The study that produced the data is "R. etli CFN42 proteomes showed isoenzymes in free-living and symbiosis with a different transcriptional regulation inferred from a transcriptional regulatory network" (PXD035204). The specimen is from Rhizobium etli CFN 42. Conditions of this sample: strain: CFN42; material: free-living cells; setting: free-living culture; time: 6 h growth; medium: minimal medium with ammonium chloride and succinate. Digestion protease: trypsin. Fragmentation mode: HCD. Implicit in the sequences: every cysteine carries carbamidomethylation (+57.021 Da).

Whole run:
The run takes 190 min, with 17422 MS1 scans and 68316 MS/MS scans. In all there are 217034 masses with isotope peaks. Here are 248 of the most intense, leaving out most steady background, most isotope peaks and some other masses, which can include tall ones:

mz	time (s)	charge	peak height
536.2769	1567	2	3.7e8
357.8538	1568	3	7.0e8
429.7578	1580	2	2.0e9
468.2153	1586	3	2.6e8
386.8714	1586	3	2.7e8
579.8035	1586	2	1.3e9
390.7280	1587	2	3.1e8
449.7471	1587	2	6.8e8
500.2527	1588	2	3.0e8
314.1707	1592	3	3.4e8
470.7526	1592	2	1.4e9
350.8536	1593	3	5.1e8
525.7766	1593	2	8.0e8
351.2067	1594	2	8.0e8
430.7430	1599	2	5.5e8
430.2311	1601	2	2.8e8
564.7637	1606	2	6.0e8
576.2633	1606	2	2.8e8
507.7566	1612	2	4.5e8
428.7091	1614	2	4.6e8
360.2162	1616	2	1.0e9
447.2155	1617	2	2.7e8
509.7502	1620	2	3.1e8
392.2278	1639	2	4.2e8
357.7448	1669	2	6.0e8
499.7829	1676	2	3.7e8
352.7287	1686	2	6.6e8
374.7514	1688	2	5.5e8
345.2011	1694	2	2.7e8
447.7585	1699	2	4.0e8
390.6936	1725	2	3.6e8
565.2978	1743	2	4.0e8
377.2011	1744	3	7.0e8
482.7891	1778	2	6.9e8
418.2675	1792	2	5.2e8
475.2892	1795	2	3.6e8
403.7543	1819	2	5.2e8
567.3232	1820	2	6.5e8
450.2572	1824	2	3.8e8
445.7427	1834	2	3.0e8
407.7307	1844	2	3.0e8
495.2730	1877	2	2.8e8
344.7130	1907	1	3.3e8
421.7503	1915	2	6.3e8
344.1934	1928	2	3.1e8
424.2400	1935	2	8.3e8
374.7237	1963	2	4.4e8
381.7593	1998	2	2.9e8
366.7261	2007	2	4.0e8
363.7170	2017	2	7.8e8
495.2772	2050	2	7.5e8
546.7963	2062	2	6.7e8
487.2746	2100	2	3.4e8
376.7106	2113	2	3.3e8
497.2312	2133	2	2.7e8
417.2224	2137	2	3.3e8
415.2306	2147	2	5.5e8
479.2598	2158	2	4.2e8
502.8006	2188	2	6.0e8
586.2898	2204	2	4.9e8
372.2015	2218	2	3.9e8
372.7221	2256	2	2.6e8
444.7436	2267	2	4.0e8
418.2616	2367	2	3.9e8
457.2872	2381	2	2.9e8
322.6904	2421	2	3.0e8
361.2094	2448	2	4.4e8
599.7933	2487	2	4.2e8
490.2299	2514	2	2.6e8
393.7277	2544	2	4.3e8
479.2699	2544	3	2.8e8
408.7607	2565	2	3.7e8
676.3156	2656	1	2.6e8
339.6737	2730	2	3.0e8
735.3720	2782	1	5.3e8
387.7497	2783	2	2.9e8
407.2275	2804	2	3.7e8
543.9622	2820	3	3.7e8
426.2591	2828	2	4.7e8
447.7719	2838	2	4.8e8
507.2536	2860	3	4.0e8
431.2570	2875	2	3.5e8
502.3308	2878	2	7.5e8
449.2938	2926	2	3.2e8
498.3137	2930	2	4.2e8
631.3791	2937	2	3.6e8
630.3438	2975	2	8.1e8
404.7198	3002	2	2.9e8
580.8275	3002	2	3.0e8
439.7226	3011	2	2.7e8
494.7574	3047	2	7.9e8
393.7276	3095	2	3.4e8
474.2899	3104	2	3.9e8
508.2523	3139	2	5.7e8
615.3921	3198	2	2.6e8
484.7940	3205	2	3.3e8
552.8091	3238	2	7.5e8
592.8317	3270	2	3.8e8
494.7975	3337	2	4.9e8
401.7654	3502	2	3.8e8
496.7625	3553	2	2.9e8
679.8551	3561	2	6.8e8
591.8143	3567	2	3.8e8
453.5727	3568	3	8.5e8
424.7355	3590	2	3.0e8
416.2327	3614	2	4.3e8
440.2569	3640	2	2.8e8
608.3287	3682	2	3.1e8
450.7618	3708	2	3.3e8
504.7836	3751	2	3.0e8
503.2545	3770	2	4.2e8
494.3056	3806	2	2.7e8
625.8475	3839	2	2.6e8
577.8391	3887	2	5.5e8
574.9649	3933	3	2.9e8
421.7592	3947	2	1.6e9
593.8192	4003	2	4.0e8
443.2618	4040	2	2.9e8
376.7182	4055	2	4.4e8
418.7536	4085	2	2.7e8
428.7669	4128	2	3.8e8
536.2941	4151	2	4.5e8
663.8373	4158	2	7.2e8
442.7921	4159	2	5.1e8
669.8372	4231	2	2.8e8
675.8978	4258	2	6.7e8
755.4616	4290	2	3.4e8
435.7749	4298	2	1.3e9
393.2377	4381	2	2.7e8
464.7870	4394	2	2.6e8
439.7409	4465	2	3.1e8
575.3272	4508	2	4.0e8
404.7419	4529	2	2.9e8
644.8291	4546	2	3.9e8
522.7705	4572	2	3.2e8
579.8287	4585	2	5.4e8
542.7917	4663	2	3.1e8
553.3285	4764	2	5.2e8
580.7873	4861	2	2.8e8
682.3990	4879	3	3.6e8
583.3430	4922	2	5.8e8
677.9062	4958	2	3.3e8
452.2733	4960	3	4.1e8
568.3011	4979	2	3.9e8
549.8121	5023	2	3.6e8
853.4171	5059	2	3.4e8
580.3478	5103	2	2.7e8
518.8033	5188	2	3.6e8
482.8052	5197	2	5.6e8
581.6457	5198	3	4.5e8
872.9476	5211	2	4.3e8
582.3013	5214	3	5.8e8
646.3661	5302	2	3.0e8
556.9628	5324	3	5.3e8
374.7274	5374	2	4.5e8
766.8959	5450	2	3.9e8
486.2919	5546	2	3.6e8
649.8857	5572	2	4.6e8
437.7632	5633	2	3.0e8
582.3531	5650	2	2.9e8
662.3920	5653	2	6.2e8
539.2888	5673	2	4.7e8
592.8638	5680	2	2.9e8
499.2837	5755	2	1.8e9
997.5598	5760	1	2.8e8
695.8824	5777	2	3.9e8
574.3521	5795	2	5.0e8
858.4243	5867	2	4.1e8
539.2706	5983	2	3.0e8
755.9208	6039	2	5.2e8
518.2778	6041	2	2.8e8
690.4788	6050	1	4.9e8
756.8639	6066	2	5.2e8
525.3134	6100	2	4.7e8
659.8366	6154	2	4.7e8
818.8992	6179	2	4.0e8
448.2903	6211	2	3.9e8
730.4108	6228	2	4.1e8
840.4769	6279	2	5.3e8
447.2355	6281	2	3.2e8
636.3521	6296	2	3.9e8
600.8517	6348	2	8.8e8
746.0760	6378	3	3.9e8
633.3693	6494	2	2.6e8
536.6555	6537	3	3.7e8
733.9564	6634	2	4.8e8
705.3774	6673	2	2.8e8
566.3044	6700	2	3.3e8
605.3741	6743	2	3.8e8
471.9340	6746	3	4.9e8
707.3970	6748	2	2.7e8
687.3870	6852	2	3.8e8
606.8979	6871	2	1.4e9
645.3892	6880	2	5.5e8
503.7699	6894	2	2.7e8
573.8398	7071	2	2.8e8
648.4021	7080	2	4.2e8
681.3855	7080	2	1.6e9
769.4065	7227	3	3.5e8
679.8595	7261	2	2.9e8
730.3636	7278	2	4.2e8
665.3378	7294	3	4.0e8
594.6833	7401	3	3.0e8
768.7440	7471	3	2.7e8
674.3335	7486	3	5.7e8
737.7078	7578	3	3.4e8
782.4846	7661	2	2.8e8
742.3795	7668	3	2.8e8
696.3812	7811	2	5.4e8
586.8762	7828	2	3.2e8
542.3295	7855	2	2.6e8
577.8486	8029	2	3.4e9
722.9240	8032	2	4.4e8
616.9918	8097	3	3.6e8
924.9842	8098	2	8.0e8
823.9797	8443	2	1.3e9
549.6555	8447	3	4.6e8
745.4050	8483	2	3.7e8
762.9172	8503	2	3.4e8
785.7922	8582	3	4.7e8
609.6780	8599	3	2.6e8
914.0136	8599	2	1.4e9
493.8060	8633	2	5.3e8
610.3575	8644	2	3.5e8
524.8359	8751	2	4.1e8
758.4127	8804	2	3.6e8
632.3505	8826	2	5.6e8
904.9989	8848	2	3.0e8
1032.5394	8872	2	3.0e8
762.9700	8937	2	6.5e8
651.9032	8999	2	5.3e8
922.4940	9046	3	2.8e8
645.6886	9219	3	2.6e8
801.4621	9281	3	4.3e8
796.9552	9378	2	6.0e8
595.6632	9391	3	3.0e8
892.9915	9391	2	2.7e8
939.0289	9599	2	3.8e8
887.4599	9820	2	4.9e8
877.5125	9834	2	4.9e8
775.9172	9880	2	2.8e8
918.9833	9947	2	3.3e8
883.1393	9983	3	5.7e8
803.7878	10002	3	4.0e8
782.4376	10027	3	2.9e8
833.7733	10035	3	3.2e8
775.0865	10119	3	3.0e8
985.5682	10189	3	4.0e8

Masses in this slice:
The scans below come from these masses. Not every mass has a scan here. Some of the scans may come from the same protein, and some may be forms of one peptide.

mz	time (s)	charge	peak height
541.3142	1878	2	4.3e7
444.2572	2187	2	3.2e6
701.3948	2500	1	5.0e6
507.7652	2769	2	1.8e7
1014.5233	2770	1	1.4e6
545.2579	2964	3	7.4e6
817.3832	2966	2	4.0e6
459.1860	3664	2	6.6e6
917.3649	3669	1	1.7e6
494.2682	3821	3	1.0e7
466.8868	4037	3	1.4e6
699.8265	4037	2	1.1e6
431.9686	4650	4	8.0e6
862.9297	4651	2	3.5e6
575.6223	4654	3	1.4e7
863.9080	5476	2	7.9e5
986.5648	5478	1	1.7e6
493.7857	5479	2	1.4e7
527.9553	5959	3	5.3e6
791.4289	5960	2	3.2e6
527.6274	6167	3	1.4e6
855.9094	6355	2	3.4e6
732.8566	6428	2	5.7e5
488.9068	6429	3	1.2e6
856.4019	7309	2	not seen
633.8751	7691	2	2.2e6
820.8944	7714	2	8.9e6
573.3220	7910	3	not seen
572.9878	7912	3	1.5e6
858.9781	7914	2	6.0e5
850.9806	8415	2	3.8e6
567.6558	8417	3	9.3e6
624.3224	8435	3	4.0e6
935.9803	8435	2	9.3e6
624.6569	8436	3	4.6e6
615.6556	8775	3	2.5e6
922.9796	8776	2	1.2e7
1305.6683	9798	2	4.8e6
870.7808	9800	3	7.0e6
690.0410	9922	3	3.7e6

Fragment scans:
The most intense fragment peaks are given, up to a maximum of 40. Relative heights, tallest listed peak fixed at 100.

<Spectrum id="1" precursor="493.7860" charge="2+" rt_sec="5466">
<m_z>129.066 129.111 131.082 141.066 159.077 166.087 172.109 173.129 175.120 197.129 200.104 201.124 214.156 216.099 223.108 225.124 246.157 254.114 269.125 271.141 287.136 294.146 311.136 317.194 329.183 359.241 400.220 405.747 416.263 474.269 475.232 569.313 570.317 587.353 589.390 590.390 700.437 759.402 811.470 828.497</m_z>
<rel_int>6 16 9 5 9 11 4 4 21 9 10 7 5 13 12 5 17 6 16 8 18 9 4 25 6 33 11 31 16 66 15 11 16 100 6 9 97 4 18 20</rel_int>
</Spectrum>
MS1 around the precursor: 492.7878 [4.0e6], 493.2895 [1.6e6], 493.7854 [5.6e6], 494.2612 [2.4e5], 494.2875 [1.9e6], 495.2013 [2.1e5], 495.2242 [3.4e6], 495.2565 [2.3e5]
Rank 1: ASQLIDLAR - confident
Protein: Modulator of DNA gyrase protein (pmbA, Q2KBY4)
Annotated peaks:
- 131.082: a2
- 141.066: b2-H2O
- 159.077: b2
- 175.120: y1
- 216.099: SQ internal
- 246.157: y2
- 269.125: b3-H2O
- 287.136: b3
- 329.183: SQL internal
- 359.241: y3
- 400.220: b4
- 405.747: y7-H2O++
- 474.269: y4
- 587.353: y5
- 700.437: y6
- 811.470: y7-NH3
- 828.497: y7

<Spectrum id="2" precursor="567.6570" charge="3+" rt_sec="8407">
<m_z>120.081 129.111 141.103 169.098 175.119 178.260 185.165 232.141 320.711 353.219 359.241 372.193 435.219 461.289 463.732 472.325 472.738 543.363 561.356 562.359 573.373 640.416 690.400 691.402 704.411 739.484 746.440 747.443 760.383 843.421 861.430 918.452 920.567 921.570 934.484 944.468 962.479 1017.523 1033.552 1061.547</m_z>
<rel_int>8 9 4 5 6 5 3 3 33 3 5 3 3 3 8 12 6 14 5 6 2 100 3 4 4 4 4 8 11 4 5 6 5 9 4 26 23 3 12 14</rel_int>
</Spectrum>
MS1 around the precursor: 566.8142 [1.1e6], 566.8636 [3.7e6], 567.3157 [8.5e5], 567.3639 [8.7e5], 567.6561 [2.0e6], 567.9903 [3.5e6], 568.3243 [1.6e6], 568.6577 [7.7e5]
Rank 1: MFRPLDTTVPALAIR - confident
Protein: Hypothetical conserved protein (RHE_PD00325, Q8KKQ6)
Annotated peaks:
- 120.081: imm F
- 141.103: PA-CO internal
- 169.098: PA internal
- 175.119: y1
- 320.711: y6++
- 353.219: PALA internal
- 359.241: y3
- 435.219: b3
- 472.325: y4
- 472.738: b8-H2O++
- 543.363: y5
- 640.416: y6
- 739.484: y7
- 760.383: b6
- 843.421: b7-H2O
- 861.430: b7
- 934.484: a8
- 944.468: b8-H2O
- 962.479: b8
- 1033.552: a9
- 1061.547: b9

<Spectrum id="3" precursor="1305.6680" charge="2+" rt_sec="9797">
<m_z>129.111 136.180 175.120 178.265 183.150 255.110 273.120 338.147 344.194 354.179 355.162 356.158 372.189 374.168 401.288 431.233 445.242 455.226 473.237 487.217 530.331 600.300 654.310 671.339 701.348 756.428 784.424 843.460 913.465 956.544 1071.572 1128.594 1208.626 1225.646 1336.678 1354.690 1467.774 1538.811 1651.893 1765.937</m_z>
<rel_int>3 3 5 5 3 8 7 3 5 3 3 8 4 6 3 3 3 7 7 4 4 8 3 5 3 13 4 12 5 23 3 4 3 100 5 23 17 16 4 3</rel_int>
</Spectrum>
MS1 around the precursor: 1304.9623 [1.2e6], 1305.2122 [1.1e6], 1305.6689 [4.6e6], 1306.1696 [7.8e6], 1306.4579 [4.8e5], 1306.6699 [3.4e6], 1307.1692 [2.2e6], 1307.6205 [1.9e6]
Rank 1: GGSAVTPSSTNLALEPGDISPEELIR - confident
Protein: Modulator of DNA gyrase protein (pmbA, Q2KBY4)
Annotated peaks:
- 175.120: y1
- 255.110: b4-H2O
- 273.120: b4
- 344.194: a5
- 354.179: b5-H2O
- 372.189: b5
- 401.288: y3
- 445.242: a6
- 455.226: b6-H2O
- 473.237: b6
- 487.217: PSSTN internal
- 530.331: y4
- 600.300: PSSTNL internal
- 756.428: y6
- 843.460: y7
- 956.544: y8
- 1071.572: y9
- 1128.594: y10
- 1208.626: y11-NH3
- 1225.646: y11
- 1336.678: y12-H2O
- 1354.690: y12
- 1467.774: y13
- 1538.811: y14
- 1651.893: y15
- 1765.937: y16

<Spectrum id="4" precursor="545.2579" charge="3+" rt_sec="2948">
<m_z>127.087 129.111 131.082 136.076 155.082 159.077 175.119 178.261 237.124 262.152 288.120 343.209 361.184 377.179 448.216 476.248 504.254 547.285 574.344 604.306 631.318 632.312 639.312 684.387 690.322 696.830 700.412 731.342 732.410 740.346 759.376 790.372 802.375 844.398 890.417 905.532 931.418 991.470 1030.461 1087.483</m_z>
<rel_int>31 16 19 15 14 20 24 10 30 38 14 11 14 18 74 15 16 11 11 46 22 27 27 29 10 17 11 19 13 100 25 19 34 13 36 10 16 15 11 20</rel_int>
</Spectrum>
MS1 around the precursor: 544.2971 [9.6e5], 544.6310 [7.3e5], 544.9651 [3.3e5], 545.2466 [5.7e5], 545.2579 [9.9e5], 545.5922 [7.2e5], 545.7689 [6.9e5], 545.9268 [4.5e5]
Rank 1: GPSSRPFDGEGVSGER - confident
Protein: Modulator of DNA gyrase protein (pmbA, Q2KBY4)
Annotated peaks:
- 127.087: a2
- 155.082: b2
- 175.119: y1
- 361.184: y3
- 448.216: y4
- 547.285: y5
- 604.306: y6
- 696.830: y13++
- 731.342: y14-H2O++
- 740.346: y14++
- 790.372: y8
- 844.398: b8
- 1030.461: b10
- 1087.483: b11

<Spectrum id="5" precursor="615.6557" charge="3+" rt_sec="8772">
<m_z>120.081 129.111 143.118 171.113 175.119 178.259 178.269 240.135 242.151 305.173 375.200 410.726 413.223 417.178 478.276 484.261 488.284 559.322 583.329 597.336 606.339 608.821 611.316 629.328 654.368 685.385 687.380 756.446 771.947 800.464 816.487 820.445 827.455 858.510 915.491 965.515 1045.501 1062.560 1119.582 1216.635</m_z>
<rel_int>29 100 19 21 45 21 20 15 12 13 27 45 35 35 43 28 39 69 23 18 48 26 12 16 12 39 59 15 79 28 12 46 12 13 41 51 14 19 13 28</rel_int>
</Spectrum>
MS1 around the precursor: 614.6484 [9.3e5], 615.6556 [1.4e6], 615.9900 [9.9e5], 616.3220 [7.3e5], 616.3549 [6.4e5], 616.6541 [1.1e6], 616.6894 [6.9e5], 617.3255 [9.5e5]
Rank 1: VASVSANPGFDLQALAER - confident
Protein: Modulator of DNA gyrase protein (pmbA, Q2KBY4)
Annotated peaks:
- 120.081: imm F
- 143.118: a2
- 171.113: b2
- 175.119: y1
- 240.135: b3-H2O
- 242.151: LQ internal
- 375.200: y3
- 417.178: PGFD internal
- 488.284: y4
- 559.322: y5
- 608.821: y11++
- 611.316: b7-H2O
- 629.328: b7
- 687.380: y6
- 800.464: y7
- 915.491: y8
- 1045.501: b11
- 1062.560: y9
- 1119.582: y10
- 1216.635: y11

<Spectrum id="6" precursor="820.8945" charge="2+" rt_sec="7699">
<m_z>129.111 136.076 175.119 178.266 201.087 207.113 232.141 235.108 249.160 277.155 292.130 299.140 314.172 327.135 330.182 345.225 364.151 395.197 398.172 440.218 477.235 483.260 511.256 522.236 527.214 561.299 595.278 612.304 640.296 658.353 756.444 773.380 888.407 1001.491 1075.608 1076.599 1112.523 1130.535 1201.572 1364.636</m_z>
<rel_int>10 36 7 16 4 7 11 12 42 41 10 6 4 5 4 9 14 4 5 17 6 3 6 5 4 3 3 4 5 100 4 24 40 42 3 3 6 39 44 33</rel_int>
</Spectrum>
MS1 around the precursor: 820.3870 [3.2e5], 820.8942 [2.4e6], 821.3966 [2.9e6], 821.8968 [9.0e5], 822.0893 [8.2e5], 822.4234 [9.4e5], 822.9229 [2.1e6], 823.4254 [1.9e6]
Rank 1: LYYAELDDPSEIGR - confident
Protein: Modulator of DNA gyrase protein (pmbA, Q2KBY4)
Annotated peaks:
- 136.076: imm Y
- 175.119: y1
- 201.087: AE internal
- 207.113: YA-CO internal
- 232.141: y2
- 235.108: YA internal
- 249.160: a2
- 277.155: b2
- 299.140: YY-CO internal
- 314.172: AEL internal
- 327.135: YY internal
- 345.225: y3
- 364.151: YAE internal
- 398.172: YYA internal
- 440.218: b3
- 477.235: YAEL internal
- 483.260: a4
- 511.256: b4
- 527.214: YYAE internal
- 561.299: y5
- 612.304: a5
- 640.296: b5
- 658.353: y6
- 773.380: y7
- 888.407: y8
- 1001.491: y9
- 1112.523: y10-H2O
- 1130.535: y10
- 1201.572: y11
- 1364.636: y12

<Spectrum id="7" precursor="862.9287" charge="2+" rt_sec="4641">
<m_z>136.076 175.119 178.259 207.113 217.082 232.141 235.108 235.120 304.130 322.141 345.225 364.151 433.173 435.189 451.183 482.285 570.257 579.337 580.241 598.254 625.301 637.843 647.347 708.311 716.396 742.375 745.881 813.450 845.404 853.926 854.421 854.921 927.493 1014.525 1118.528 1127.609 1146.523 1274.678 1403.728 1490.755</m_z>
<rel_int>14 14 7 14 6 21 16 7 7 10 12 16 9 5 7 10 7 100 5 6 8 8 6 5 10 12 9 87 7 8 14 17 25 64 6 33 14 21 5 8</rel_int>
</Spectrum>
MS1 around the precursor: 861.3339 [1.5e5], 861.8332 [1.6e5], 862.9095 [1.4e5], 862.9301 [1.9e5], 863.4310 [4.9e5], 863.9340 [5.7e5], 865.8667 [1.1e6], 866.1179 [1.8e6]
Rank 1: YASEFLSNPHPHLGR - confident
Protein: Hypothetical conserved protein (RHE_PD00325, Q8KKQ6)
Annotated peaks:
- 136.076: imm Y
- 175.119: y1
- 207.113: a2
- 217.082: SE internal
- 232.141: y2
- 235.108: b2
- 235.120: PH internal
- 304.130: b3-H2O
- 322.141: b3
- 345.225: y3
- 364.151: SEF internal
- 433.173: b4-H2O
- 435.189: ASEF internal
- 451.183: b4
- 482.285: y4
- 570.257: a5
- 579.337: y5
- 580.241: b5-H2O
- 598.254: b5
- 637.843: y11++
- 716.396: y6
- 745.881: y13++
- 813.450: y7
- 853.926: precursor-H2O++
- 854.421: precursor-NH3++
- 854.921: precursor-NH3++ M+1
- 927.493: y8
- 1014.525: y9
- 1118.528: a10
- 1127.609: y10
- 1146.523: b10
- 1274.678: y11
- 1403.728: y12
- 1490.755: y13

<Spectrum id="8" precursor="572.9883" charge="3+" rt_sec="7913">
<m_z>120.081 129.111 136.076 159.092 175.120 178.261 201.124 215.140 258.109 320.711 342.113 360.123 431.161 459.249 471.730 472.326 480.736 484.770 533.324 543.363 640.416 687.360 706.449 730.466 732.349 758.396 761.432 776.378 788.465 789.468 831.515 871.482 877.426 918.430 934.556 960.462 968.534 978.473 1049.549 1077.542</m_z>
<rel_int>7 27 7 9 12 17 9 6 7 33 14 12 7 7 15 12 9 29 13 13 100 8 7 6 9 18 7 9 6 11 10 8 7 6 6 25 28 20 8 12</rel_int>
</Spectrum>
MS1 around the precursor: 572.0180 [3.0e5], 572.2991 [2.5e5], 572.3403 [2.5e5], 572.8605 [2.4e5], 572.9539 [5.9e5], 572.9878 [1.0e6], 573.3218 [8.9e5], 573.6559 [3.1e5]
Relative to scan 2, the neutral mass is about 15.99 Da heavier. Shared peaks include that scan's y1, y4, y5, y6 and y6++. Shifted by that mass: scan 2's b6 to 776.378, b7 to 877.426, b8 to 978.473, b9 to 1077.542.
Rank 1: M[+15.9949]FRPLDTTVPALAIR - confident
Protein: Hypothetical conserved protein (RHE_PD00325, Q8KKQ6)
Annotated peaks:
- 120.081: imm F
- 175.120: y1
- 201.124: TV internal
- 320.711: y6++
- 472.326: y4
- 480.736: b8-H2O++
- 543.363: y5
- 640.416: y6
- 776.378: b6
- 877.426: b7
- 960.462: b8-H2O
- 978.473: b8
- 1049.549: a9
- 1077.542: b9
Probably co-isolated: ETM[+15.9949]AADIPLAIDHFR/3 at m/z 572.62, with y3 459.249, y5 687.360, y6 758.396, y7 871.482, y8 968.534

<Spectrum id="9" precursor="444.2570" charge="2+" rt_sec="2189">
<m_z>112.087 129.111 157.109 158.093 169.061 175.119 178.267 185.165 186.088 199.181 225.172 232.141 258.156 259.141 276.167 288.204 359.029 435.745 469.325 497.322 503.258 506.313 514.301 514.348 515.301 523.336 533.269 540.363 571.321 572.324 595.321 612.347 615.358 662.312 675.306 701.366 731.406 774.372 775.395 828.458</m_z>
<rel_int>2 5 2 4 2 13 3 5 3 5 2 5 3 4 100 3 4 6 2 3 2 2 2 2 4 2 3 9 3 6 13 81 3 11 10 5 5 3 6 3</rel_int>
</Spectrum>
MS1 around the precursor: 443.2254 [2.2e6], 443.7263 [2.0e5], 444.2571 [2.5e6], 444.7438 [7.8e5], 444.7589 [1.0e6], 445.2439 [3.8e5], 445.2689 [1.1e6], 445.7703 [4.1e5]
Rank 1: RLNLDTR - confident
Protein: Probable serine/threonine specific protein phosphatase protein (RHE_CH03362, Q2K4W1)
Annotated peaks:
- 112.087: imm R-NH3
- 157.109: y1-H2O
- 158.093: y1-NH3
- 175.119: y1
- 258.156: y2-H2O
- 259.141: y2-NH3
- 276.167: y2
- 435.745: precursor-NH3++
- 469.325: a4
- 497.322: b4
- 595.321: b5-NH3
- 612.347: b5
- 731.406: y6

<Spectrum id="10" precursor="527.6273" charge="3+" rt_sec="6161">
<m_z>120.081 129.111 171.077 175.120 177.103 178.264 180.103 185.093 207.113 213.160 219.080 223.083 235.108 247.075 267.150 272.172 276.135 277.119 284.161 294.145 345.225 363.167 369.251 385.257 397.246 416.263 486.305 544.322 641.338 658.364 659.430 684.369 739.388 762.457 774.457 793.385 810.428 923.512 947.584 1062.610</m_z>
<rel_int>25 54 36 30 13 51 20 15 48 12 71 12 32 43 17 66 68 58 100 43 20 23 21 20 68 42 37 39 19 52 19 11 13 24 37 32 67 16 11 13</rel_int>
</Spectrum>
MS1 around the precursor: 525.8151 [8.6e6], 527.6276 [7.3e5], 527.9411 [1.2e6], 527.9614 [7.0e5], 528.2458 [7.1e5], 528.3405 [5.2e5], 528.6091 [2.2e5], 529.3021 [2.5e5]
Rank 1: GFVGHIAGAINGAAVAR - fairly confident
Protein: Modulator of DNA gyrase protein (pmbA, Q2KBY4)
Annotated peaks:
- 120.081: imm F
- 175.120: y1
- 177.103: a2
- 345.225: y3
- 416.263: y4
- 544.322: y6
- 641.338: y7-NH3
- 658.364: y7
- 739.388: b8
- 810.428: b9
- 923.512: b10

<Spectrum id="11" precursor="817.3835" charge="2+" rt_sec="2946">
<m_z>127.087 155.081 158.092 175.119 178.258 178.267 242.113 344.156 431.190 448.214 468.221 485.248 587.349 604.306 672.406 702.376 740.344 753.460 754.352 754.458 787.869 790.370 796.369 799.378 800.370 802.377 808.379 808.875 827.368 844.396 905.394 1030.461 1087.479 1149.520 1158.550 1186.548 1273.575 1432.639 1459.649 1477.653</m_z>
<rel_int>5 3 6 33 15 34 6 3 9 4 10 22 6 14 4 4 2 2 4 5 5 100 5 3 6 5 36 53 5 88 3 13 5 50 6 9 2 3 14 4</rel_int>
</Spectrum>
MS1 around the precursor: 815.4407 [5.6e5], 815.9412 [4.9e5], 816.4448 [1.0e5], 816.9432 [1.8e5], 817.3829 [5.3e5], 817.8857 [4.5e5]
The same neutral mass as scan 4, in a different charge state and at about the same time. Shared peaks include that scan's b8, b10, b11, y1, y4, y6, y8 and y14++.
Rank 1: GPSSRPFDGEGVSGER - confident
Protein: Modulator of DNA gyrase protein (pmbA, Q2KBY4)
Annotated peaks:
- 127.087: a2
- 155.081: b2
- 158.092: y1-NH3
- 175.119: y1
- 242.113: b3
- 344.156: y3-NH3
- 431.190: y4-NH3
- 448.214: y4
- 468.221: b5-NH3
- 485.248: b5
- 604.306: y6
- 740.344: y14++
- 790.370: y8
- 808.379: precursor-H2O++
- 808.875: precursor-NH3++
- 827.368: b8-NH3
- 844.396: b8
- 905.394: y9
- 1030.461: b10
- 1087.479: b11
- 1149.520: y11
- 1158.550: a12
- 1186.548: b12
- 1273.575: b13
- 1459.649: b15

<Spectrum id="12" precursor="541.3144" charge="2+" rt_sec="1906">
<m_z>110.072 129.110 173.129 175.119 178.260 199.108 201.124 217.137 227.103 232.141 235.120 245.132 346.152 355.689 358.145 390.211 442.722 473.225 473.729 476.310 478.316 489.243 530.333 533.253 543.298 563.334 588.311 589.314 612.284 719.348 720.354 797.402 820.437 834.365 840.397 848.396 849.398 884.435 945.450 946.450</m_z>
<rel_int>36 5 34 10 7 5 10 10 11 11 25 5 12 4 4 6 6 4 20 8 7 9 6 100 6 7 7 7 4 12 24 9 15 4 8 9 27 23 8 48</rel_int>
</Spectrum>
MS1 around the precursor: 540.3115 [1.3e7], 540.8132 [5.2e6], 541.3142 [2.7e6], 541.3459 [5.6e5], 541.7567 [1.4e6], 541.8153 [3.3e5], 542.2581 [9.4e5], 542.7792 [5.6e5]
Rank 1: unidentified

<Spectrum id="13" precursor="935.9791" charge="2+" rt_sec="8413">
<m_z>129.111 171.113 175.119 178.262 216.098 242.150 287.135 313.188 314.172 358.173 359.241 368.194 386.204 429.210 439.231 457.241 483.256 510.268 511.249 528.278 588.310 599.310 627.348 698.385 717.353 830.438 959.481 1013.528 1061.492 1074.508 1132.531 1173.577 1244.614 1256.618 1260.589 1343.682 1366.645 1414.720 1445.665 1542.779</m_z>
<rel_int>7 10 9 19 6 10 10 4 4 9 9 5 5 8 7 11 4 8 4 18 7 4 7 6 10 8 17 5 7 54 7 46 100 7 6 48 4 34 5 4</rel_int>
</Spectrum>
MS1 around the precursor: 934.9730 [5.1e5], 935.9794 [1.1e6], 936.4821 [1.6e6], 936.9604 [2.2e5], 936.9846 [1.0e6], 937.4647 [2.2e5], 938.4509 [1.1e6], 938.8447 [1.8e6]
Rank 1: VAASQAVAVDEIENDLAR - confident
Protein: Hypothetical conserved protein (RHE_PD00325, Q8KKQ6)
Annotated peaks:
- 171.113: b2
- 175.119: y1
- 216.098: SQ internal
- 242.150: b3
- 287.135: ASQ internal
- 358.173: AASQ internal
- 359.241: y3
- 386.204: SQAV internal
- 439.231: b5-H2O
- 457.241: b5
- 510.268: b6-H2O
- 511.249: b6-NH3
- 528.278: b6
- 588.310: y5
- 627.348: b7
- 698.385: b8
- 717.353: y6
- 830.438: y7
- 959.481: y8
- 1074.508: y9
- 1173.577: y10
- 1244.614: y11
- 1343.682: y12
- 1414.720: y13
- 1542.779: y14

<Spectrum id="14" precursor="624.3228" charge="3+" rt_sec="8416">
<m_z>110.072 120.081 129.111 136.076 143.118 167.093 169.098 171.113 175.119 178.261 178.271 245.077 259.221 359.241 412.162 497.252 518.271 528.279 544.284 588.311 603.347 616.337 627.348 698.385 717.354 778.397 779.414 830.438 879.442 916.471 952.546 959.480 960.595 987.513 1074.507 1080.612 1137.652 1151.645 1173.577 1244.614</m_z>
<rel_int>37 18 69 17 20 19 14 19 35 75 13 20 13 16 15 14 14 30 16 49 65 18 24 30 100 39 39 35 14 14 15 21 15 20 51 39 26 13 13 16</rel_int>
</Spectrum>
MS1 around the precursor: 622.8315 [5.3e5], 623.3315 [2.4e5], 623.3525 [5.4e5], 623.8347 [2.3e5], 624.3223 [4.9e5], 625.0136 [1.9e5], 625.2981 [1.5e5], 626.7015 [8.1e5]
The same neutral mass as scan 13, at another charge and at about the same time. The peaks in common include that scan's y3, y5, y6, y7, y8, y9, y10 and y11.
Rank 1: VAASQAVAVDEIENDLAR - confident
Protein: Hypothetical conserved protein (RHE_PD00325, Q8KKQ6)
Annotated peaks:
- 143.118: a2
- 171.113: b2
- 175.119: y1
- 245.077: DE internal
- 359.241: y3
- 528.279: b6
- 588.311: y5
- 627.348: b7
- 698.385: b8
- 717.354: y6
- 830.438: y7
- 959.480: y8
- 1074.507: y9
- 1173.577: y10
- 1244.614: y11

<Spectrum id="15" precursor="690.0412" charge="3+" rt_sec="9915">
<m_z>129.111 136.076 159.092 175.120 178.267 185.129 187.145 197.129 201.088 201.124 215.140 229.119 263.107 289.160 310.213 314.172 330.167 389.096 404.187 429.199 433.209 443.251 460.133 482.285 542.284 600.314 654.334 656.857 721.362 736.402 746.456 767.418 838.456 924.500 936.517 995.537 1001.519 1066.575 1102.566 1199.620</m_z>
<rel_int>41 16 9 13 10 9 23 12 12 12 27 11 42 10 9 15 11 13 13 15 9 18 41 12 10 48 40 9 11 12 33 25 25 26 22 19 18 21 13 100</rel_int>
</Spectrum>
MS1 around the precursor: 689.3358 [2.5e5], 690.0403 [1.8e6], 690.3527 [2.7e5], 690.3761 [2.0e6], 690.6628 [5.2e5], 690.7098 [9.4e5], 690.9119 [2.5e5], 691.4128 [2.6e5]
Rank 1: LTLDIAEIPTYAIGDIHGR - confident
Protein: Probable serine/threonine specific protein phosphatase protein (RHE_CH03362, Q2K4W1)
Annotated peaks:
- 136.076: imm Y
- 175.120: y1
- 185.129: IA internal
- 187.145: a2
- 197.129: b2-H2O
- 201.088: AE internal
- 201.124: LD-CO internal
- 215.140: b2
- 229.119: LD internal
- 310.213: b3-H2O
- 314.172: IAE internal
- 330.167: TLD internal
- 429.199: DIAE internal
- 433.209: PTYA internal
- 443.251: b4
- 482.285: y4
- 600.314: y11++
- 654.334: y6
- 656.857: y12++
- 767.418: y7
- 838.456: y8
- 1001.519: y9
- 1102.566: y10
- 1199.620: y11

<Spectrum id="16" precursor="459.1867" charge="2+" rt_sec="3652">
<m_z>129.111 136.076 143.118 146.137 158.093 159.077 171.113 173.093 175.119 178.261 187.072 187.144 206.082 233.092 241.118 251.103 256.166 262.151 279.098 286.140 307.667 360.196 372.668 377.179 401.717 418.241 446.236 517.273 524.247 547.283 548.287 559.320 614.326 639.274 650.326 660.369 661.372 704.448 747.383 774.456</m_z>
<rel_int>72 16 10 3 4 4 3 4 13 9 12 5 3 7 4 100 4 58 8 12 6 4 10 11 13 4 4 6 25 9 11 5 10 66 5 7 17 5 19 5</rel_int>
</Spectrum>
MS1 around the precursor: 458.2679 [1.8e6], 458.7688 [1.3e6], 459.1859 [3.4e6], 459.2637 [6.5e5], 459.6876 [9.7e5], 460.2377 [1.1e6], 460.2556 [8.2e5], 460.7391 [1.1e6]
Rank 1: DYDFDSR - confident
Protein: Modulator of DNA gyrase protein (pmbA, Q2KBY4)
Annotated peaks:
- 136.076: imm Y
- 158.093: y1-NH3
- 175.119: y1
- 251.103: a2
- 262.151: y2
- 279.098: b2
- 377.179: y3
- 524.247: y4
- 639.274: y5

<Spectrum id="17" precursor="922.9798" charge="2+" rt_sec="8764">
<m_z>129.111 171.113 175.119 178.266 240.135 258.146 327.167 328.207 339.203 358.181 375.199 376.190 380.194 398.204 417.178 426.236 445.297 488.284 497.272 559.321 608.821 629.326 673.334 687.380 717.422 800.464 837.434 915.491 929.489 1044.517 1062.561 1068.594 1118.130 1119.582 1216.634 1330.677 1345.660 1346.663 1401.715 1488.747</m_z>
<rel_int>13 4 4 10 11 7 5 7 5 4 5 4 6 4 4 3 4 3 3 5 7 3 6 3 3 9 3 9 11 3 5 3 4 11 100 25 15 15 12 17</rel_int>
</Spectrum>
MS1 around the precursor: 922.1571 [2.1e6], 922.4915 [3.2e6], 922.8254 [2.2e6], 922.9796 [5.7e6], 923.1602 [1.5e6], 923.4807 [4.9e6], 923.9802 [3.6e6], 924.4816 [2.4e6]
The same neutral mass as scan 5, in a different charge state and at about the same time. Recurring here: scan 5's y5, y6, y7, y8, y9, y10, y11 and y11++.
Rank 1: VASVSANPGFDLQALAER - confident
Protein: Modulator of DNA gyrase protein (pmbA, Q2KBY4)
Annotated peaks:
- 171.113: b2
- 175.119: y1
- 240.135: b3-H2O
- 258.146: b3
- 339.203: b4-H2O
- 375.199: y3
- 376.190: FDL internal
- 417.178: PGFD internal
- 426.236: b5-H2O
- 488.284: y4
- 497.272: b6-H2O
- 559.321: y5
- 608.821: y11++
- 629.326: b7
- 687.380: y6
- 800.464: y7
- 915.491: y8
- 1062.561: y9
- 1119.582: y10
- 1216.634: y11
- 1330.677: y12
- 1401.715: y13
- 1488.747: y14

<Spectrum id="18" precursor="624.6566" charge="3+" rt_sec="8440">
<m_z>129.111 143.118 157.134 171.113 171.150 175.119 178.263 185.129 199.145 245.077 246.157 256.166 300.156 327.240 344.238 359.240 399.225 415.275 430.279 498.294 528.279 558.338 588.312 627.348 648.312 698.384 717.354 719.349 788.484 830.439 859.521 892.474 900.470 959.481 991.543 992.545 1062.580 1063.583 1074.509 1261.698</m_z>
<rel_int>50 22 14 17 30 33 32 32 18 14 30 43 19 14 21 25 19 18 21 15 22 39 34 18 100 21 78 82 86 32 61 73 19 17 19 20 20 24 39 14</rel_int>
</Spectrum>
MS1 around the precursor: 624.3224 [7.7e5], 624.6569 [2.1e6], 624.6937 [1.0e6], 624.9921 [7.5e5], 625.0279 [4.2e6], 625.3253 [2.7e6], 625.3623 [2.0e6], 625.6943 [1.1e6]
Rank 1: VAASQAVAVDEIENDLAR as its M+1 isotope - confident
Protein: Hypothetical conserved protein (RHE_PD00325, Q8KKQ6)
Annotated peaks:
- 143.118: a2
- 171.113: b2
- 175.119: y1
- 246.157: y2
- 300.156: DLA internal
- 359.240: y3
- 528.279: b6
- 588.312: y5
- 627.348: b7
- 698.384: b8
- 717.354: y6
- 830.439: y7
- 959.481: y8
- 1074.509: y9

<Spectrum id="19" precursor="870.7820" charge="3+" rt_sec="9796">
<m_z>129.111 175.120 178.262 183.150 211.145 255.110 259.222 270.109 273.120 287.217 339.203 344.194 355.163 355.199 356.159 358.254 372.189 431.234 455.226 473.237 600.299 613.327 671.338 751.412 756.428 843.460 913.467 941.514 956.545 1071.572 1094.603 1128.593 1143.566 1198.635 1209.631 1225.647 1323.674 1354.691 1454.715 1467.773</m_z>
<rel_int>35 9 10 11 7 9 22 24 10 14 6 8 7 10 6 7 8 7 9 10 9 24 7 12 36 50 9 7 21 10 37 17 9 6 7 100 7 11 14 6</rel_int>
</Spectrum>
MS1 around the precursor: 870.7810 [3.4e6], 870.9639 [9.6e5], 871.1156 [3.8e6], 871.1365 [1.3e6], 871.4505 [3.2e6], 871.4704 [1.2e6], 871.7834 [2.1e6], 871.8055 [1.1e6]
The same neutral mass as scan 3, in a different charge state and at about the same time. Shared peaks include scan 3's y6, y7, y8, y9, y10, y11, y12 and y13.
Rank 1: GGSAVTPSSTNLALEPGDISPEELIR - fairly confident
Protein: Modulator of DNA gyrase protein (pmbA, Q2KBY4)
Annotated peaks:
- 175.120: y1
- 255.110: b4-H2O
- 270.109: PGD internal
- 273.120: b4
- 344.194: a5
- 372.189: b5
- 455.226: b6-H2O
- 473.237: b6
- 600.299: PSSTNL internal
- 613.327: y11++
- 756.428: y6
- 843.460: y7
- 956.545: y8
- 1071.572: y9
- 1128.593: y10
- 1143.566: b13
- 1225.647: y11
- 1354.691: y12
- 1467.773: y13

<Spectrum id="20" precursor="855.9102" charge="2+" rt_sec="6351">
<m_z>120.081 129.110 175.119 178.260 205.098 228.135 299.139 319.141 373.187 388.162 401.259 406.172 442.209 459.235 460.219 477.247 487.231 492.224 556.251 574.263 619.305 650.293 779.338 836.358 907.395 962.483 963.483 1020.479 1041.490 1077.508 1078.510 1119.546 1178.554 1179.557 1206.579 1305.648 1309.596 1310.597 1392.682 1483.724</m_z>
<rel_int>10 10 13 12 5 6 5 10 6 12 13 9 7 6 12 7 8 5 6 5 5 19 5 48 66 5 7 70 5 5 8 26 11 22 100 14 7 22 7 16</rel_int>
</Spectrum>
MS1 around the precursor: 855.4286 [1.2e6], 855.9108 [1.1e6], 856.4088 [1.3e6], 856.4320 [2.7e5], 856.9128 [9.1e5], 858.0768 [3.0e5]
Rank 1: FGNSVSVIAGEGTGMER - confident
Protein: Modulator of DNA gyrase protein (pmbA, Q2KBY4)
Annotated peaks:
- 120.081: imm F
- 175.119: y1
- 205.098: b2
- 319.141: b3
- 388.162: b4-H2O
- 406.172: b4
- 487.231: b5-H2O
- 492.224: y4
- 574.263: b6-H2O
- 650.293: y6
- 779.338: y7
- 836.358: y8
- 907.395: y9
- 1020.479: y10
- 1119.546: y11
- 1206.579: y12
- 1305.648: y13
- 1392.682: y14

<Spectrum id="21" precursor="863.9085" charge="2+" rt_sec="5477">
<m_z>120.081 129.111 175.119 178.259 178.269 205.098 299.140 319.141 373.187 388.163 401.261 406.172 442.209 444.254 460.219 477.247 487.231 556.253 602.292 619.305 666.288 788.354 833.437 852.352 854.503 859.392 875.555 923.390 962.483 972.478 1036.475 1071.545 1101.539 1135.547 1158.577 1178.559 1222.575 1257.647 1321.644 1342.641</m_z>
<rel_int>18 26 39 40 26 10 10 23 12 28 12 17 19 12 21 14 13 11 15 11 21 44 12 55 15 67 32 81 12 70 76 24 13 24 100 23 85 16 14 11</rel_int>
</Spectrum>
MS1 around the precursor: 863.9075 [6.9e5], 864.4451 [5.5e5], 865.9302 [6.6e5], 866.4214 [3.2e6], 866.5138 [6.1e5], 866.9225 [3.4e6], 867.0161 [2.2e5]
Compared with scan 20, the neutral mass is about 16.00 Da heavier. Shared peaks include scan 20's b2, b3, b4 and y1. Shifted by that mass: scan 20's y6 to 666.288, y8 to 852.352, y9 to 923.390, y10 to 1036.475, y11 to 1135.547.
Rank 1: FGNSVSVIAGEGTGM[+15.9949]ER - confident
Protein: Modulator of DNA gyrase protein (pmbA, Q2KBY4)
Annotated peaks:
- 120.081: imm F
- 175.119: y1
- 205.098: b2
- 319.141: b3
- 388.163: b4-H2O
- 406.172: b4
- 487.231: b5-H2O
- 602.292: y6-CH4SO
- 666.288: y6
- 788.354: y8-CH4SO
- 852.352: y8
- 859.392: y9-CH4SO
- 923.390: y9
- 972.478: y10-CH4SO
- 1036.475: y10
- 1071.545: y11-CH4SO
- 1135.547: y11
- 1158.577: y12-CH4SO
- 1222.575: y12
- 1257.647: y13-CH4SO
- 1321.644: y13

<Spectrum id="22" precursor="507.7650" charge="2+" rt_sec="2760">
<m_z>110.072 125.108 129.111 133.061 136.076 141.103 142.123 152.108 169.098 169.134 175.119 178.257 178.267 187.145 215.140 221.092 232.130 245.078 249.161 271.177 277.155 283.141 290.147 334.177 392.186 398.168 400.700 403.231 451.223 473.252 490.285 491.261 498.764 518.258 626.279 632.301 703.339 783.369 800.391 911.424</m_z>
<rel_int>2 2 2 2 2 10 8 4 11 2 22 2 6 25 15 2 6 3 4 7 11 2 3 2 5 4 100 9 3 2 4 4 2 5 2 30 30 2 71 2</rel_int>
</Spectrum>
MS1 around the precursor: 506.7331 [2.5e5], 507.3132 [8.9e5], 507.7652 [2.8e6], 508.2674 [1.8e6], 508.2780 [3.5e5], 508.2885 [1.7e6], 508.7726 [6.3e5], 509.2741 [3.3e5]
Rank 1: LTPANDIDR - confident
Protein: Modulator of DNA gyrase protein (pmbA, Q2KBY4)
Annotated peaks:
- 141.103: PA-CO internal
- 169.098: PA internal
- 175.119: y1
- 187.145: a2
- 215.140: b2
- 283.141: PAN internal
- 290.147: y2
- 392.186: y7-NH3++
- 398.168: PAND internal
- 400.700: y7++
- 403.231: y3
- 451.223: y8++
- 498.764: precursor-H2O++
- 518.258: y4
- 626.279: PANDID internal
- 632.301: y5
- 703.339: y6
- 783.369: y7-NH3
- 800.391: y7

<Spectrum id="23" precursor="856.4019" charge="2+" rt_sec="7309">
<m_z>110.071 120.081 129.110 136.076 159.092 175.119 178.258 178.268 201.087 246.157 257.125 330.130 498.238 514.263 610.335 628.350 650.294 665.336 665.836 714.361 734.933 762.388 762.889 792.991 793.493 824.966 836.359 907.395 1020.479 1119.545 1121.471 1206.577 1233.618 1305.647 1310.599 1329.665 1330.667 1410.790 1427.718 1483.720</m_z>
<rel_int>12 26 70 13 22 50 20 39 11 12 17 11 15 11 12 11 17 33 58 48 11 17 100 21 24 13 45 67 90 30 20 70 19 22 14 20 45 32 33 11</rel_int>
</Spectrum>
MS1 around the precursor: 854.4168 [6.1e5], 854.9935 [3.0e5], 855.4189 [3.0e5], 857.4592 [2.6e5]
Relative to scan 20, the neutral mass is about 0.98 Da heavier. The peaks in common include scan 20's y1, y6, y8, y9, y10, y12 and y13.
Rank 1: FGN[+0.9840]SVSVIAGEGTGMER - fairly confident
Protein: Modulator of DNA gyrase protein (pmbA, Q2KBY4)
Annotated peaks:
- 120.081: imm F
- 175.119: y1
- 650.294: y6
- 836.359: y8
- 907.395: y9
- 1020.479: y10
- 1206.577: y12
- 1305.647: y13

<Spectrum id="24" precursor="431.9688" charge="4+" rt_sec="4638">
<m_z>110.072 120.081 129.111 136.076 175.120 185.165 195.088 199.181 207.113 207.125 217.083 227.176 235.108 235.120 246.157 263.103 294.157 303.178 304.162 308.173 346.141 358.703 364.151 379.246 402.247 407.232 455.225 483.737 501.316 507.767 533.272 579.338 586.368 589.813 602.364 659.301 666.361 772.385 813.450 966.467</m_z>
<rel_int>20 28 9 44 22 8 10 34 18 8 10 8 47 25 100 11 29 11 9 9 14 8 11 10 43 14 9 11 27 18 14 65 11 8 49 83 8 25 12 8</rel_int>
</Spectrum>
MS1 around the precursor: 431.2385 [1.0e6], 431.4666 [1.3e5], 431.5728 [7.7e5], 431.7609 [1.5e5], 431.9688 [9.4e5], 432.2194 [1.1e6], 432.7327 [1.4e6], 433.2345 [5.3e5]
The same neutral mass as scan 7, at another charge and at about the same time. Shared peaks include scan 7's b2, y1, y5 and y7.
Rank 1: YASEFLSNPHPHLGR - fairly confident
Protein: Hypothetical conserved protein (RHE_PD00325, Q8KKQ6)
Annotated peaks:
- 110.072: imm H
- 120.081: imm F
- 136.076: imm Y
- 175.120: y1
- 207.113: a2
- 235.108: b2
- 308.173: HLG internal
- 346.141: SEF-H2O internal
- 358.703: y6++
- 364.151: SEF internal
- 407.232: y7++
- 507.767: y9++
- 579.338: y5
- 813.450: y7

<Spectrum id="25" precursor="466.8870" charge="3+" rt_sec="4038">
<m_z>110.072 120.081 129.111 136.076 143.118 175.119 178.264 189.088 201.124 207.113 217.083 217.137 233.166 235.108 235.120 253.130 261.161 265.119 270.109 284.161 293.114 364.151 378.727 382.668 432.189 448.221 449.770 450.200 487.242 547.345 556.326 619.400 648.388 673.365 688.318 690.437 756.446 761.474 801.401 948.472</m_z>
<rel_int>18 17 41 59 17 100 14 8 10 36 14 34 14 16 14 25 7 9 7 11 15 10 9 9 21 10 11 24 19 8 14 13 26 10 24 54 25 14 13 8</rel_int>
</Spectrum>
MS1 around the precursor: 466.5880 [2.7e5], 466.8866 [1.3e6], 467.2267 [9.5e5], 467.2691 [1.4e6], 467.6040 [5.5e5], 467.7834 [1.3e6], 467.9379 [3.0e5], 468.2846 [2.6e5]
Against scan 7, this peptide measures about 326.20 Da lighter. Recurring here: that scan's b2. Shifted by that mass: that scan's y5 to 253.130 (y2 here), y7 to 487.242 (y4 here), y9 to 688.318 (y6 here), y10 to 801.401 (y7 here), y11 to 948.472 (y8 here).
Rank 1: YASEFLSNPHPH - confident
Protein: Hypothetical conserved protein (RHE_PD00325, Q8KKQ6)
Annotated peaks:
- 110.072: imm H
- 120.081: imm F
- 136.076: imm Y
- 207.113: a2
- 235.108: b2
- 235.120: y2-H2O
- 253.130: y2
- 364.151: SEF internal
- 487.242: y4
- 688.318: y6
- 801.401: y7
- 948.472: y8

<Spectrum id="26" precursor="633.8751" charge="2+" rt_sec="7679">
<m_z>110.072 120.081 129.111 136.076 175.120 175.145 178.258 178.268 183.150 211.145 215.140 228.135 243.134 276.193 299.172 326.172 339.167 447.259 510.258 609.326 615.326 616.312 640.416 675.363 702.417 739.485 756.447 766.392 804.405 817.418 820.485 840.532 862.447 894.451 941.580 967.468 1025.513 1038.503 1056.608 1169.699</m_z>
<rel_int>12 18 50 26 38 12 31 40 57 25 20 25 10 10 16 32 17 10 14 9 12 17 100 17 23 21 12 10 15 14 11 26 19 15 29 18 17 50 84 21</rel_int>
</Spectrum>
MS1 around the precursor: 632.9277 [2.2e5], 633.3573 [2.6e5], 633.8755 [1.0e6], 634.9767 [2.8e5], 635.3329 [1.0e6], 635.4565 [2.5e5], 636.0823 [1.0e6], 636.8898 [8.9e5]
Relative to scan 2, the neutral mass is about 434.21 Da lighter. The peaks in common include that scan's y1, y6 and y7. Moved by the same mass: that scan's b6 to 326.172 (b3 here).
Rank 1: PLDTTVPALAIR - confident
Protein: Hypothetical conserved protein (RHE_PD00325, Q8KKQ6)
Annotated peaks:
- 175.120: y1
- 183.150: a2
- 211.145: b2
- 326.172: b3
- 510.258: b5-H2O
- 609.326: b6-H2O
- 640.416: y6
- 739.485: y7
- 840.532: y8
- 941.580: y9
- 1056.608: y10
- 1169.699: y11

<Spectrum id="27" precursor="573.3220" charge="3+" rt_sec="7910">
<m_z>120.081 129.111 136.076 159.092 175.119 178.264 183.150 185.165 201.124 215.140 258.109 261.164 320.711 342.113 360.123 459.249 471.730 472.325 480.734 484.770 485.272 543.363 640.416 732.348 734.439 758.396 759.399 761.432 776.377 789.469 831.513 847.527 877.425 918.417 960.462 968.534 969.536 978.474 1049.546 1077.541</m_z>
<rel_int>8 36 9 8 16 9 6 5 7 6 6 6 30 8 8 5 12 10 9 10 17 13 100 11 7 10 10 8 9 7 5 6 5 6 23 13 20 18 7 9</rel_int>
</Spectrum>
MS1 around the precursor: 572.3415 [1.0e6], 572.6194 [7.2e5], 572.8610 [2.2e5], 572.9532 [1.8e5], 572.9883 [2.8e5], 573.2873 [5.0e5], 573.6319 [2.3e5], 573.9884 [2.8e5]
Rank 1: M[+15.9949]FRPLDTTVPALAIR as its M+1 isotope - confident
Protein: Hypothetical conserved protein (RHE_PD00325, Q8KKQ6)
Annotated peaks:
- 120.081: imm F
- 175.119: y1
- 201.124: TV internal
- 320.711: y6++
- 472.325: y4
- 480.734: b8-H2O++
- 543.363: y5
- 640.416: y6
- 776.377: b6
- 877.425: b7
- 960.462: b8-H2O
- 978.474: b8
- 1049.546: a9
- 1077.541: b9

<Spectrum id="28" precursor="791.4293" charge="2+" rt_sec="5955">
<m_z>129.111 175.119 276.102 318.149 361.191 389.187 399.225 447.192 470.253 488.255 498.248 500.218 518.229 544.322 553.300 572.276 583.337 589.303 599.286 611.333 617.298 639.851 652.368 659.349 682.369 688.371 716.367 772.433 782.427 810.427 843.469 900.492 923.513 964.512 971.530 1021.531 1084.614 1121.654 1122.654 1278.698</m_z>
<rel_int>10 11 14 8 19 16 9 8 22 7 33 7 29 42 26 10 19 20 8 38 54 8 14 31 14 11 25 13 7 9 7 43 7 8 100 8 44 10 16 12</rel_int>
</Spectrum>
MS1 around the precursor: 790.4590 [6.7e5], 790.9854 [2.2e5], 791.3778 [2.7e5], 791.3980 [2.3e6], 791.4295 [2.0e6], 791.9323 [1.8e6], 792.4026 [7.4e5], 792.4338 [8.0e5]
Compared with scan 10, this peptide measures about 0.98 Da heavier. Recurring here: that scan's b9, b10, y1 and y6. Moved by the same mass: scan 10's y7 to 659.349.
Rank 1: GFVGHIAGAIN[+0.9840]GAAVAR - confident
Protein: Modulator of DNA gyrase protein (pmbA, Q2KBY4)
Annotated peaks:
- 175.119: y1
- 361.191: b4
- 470.253: a5
- 498.248: b5
- 544.322: y6
- 583.337: a6
- 611.333: b6
- 639.851: y14++
- 659.349: y7
- 682.369: b7
- 772.433: y8
- 782.427: precursor-H2O++
- 810.427: b9
- 843.469: y9
- 900.492: y10
- 923.513: b10
- 971.530: y11
- 1084.614: y12
- 1278.698: y14

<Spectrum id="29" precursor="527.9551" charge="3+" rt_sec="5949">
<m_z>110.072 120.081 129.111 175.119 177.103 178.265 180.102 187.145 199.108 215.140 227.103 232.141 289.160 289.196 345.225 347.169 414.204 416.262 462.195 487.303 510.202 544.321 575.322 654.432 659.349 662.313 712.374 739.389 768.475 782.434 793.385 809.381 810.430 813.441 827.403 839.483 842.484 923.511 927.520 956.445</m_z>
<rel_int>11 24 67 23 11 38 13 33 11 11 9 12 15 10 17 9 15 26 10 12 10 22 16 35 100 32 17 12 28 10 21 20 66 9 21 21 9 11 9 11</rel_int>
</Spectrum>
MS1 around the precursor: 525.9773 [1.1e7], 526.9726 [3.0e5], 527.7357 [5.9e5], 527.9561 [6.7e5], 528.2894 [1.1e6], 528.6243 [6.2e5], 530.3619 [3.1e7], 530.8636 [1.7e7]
The same neutral mass as scan 28, in a different charge state and at about the same time. Shared peaks include that scan's b9, b10, y1, y6 and y7.
Rank 1: GFVGHIAGAIN[+0.9840]GAAVAR - confident
Protein: Modulator of DNA gyrase protein (pmbA, Q2KBY4)
Annotated peaks:
- 110.072: imm H
- 120.081: imm F
- 175.119: y1
- 177.103: a2
- 345.225: y3
- 416.262: y4
- 487.303: y5
- 544.321: y6
- 659.349: y7
- 739.389: b8
- 782.434: a9
- 810.430: b9
- 923.511: b10

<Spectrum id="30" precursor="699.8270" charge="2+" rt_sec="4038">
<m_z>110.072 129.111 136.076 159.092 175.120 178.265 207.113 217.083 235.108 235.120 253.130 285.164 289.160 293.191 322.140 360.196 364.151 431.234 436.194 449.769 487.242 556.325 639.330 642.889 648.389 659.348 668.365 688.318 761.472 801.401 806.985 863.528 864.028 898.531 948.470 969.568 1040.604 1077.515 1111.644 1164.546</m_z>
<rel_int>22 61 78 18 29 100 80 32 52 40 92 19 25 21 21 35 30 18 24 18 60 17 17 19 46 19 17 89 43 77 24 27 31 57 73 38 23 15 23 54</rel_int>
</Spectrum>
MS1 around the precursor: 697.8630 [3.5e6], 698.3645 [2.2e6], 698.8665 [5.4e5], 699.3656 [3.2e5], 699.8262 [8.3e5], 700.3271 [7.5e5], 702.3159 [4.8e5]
The same neutral mass as scan 25, at another charge and at about the same time. Shared peaks include scan 25's b2, y2, y4, y6, y7 and y8.
Rank 1: YASEFLSNPHPH - confident
Protein: Hypothetical conserved protein (RHE_PD00325, Q8KKQ6)
Annotated peaks:
- 110.072: imm H
- 136.076: imm Y
- 207.113: a2
- 217.083: SE internal
- 235.108: b2
- 235.120: y2-H2O
- 253.130: y2
- 322.140: b3
- 364.151: SEF internal
- 436.194: SNPH internal
- 487.242: y4
- 688.318: y6
- 801.401: y7
- 948.470: y8
- 1077.515: y9
- 1164.546: y10

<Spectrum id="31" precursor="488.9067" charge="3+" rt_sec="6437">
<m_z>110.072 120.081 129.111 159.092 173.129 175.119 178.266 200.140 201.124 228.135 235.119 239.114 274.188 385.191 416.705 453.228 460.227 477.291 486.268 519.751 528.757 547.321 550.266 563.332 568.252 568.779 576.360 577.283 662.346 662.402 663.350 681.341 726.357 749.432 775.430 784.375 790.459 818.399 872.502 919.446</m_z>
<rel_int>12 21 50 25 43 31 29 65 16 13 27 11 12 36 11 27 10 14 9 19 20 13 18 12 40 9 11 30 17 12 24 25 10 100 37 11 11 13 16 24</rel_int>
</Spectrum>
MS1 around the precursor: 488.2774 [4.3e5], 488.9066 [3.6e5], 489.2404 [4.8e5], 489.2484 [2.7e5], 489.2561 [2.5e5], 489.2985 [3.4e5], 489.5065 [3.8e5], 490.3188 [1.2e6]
Rank 1: [-17.0265]-QSLPHTHIDFMR - confident
Protein: Probable serine/threonine specific protein phosphatase protein (RHE_CH03362, Q2K4W1)
Annotated peaks:
- 110.072: imm H
- 120.081: imm F
- 175.119: y1
- 385.191: y9+++
- 453.228: y3
- 460.227: y7++
- 519.751: y8-H2O++
- 528.757: y8++
- 568.252: y4
- 577.283: y9++
- 681.341: y5
- 784.375: b7
- 818.399: y6
- 919.446: y7

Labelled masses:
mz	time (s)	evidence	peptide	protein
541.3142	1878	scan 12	unassigned	-
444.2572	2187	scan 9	RLNLDTR	Probable serine/threonine specific protein phosphatase protein (Q2K4W1)
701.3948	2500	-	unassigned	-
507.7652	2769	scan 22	LTPANDIDR	pmbA
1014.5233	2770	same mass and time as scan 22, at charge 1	LTPANDIDR	pmbA
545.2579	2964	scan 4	GPSSRPFDGEGVSGER	pmbA
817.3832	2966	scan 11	GPSSRPFDGEGVSGER	pmbA
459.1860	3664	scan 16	DYDFDSR	pmbA
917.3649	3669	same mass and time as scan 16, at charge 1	DYDFDSR	pmbA
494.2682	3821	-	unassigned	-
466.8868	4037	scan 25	YASEFLSNPHPH	Hypothetical conserved protein (Q8KKQ6)
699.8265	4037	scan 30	YASEFLSNPHPH	Hypothetical conserved protein (Q8KKQ6)
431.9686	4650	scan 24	YASEFLSNPHPHLGR	Hypothetical conserved protein (Q8KKQ6)
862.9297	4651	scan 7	YASEFLSNPHPHLGR	Hypothetical conserved protein (Q8KKQ6)
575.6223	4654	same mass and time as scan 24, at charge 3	YASEFLSNPHPHLGR	Hypothetical conserved protein (Q8KKQ6)
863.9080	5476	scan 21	FGNSVSVIAGEGTGM[+15.9949]ER	pmbA
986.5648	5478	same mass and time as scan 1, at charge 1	ASQLIDLAR	pmbA
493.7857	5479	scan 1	ASQLIDLAR	pmbA
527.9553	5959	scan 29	GFVGHIAGAIN[+0.9840]GAAVAR	pmbA
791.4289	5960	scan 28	GFVGHIAGAIN[+0.9840]GAAVAR	pmbA
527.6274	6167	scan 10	GFVGHIAGAINGAAVAR	pmbA
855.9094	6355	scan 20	FGNSVSVIAGEGTGMER	pmbA
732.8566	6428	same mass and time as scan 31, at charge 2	[-17.0265]-QSLPHTHIDFMR	Probable serine/threonine specific protein phosphatase protein (Q2K4W1)
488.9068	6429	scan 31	[-17.0265]-QSLPHTHIDFMR	Probable serine/threonine specific protein phosphatase protein (Q2K4W1)
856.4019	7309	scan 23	FGN[+0.9840]SVSVIAGEGTGMER	pmbA
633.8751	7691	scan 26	PLDTTVPALAIR	Hypothetical conserved protein (Q8KKQ6)
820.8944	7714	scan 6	LYYAELDDPSEIGR	pmbA
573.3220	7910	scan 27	M[+15.9949]FRPLDTTVPALAIR as its M+1 isotope	Hypothetical conserved protein (Q8KKQ6)
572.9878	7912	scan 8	M[+15.9949]FRPLDTTVPALAIR	Hypothetical conserved protein (Q8KKQ6)
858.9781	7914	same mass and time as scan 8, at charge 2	M[+15.9949]FRPLDTTVPALAIR	Hypothetical conserved protein (Q8KKQ6)
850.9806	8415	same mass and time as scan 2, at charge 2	MFRPLDTTVPALAIR	Hypothetical conserved protein (Q8KKQ6)
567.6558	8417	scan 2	MFRPLDTTVPALAIR	Hypothetical conserved protein (Q8KKQ6)
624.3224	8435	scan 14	VAASQAVAVDEIENDLAR	Hypothetical conserved protein (Q8KKQ6)
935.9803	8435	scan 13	VAASQAVAVDEIENDLAR	Hypothetical conserved protein (Q8KKQ6)
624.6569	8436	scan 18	VAASQAVAVDEIENDLAR as its M+1 isotope	Hypothetical conserved protein (Q8KKQ6)
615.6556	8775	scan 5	VASVSANPGFDLQALAER	pmbA
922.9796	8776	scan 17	VASVSANPGFDLQALAER	pmbA
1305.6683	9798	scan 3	GGSAVTPSSTNLALEPGDISPEELIR	pmbA
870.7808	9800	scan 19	GGSAVTPSSTNLALEPGDISPEELIR	pmbA
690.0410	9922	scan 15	LTLDIAEIPTYAIGDIHGR	Probable serine/threonine specific protein phosphatase protein (Q2K4W1)

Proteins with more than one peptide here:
- Scans 1, 3, 4, 5, 6, 10, 11, 16, 17, 19, 20, 21, 22, 23, 28 and 29: 9 peptides of Modulator of DNA gyrase protein (pmbA, Q2KBY4). These scans cover residues 14-22, 69-86, 177-214, 246-262, 291-306, 339-364 and 421-429 of its 448 residues.
- Scans 2, 7, 8, 13, 14, 18, 24, 25, 26, 27 and 30: 5 peptides of Hypothetical conserved protein (RHE_PD00325, Q8KKQ6). These scans cover residues 83-97, 116-133 and 209-223 of its 263 residues.
- Scans 9, 15 and 31: 3 peptides of Probable serine/threonine specific protein phosphatase protein (RHE_CH03362, Q2K4W1). These scans cover residues 9-27, 140-151 and 217-223 of its 245 residues.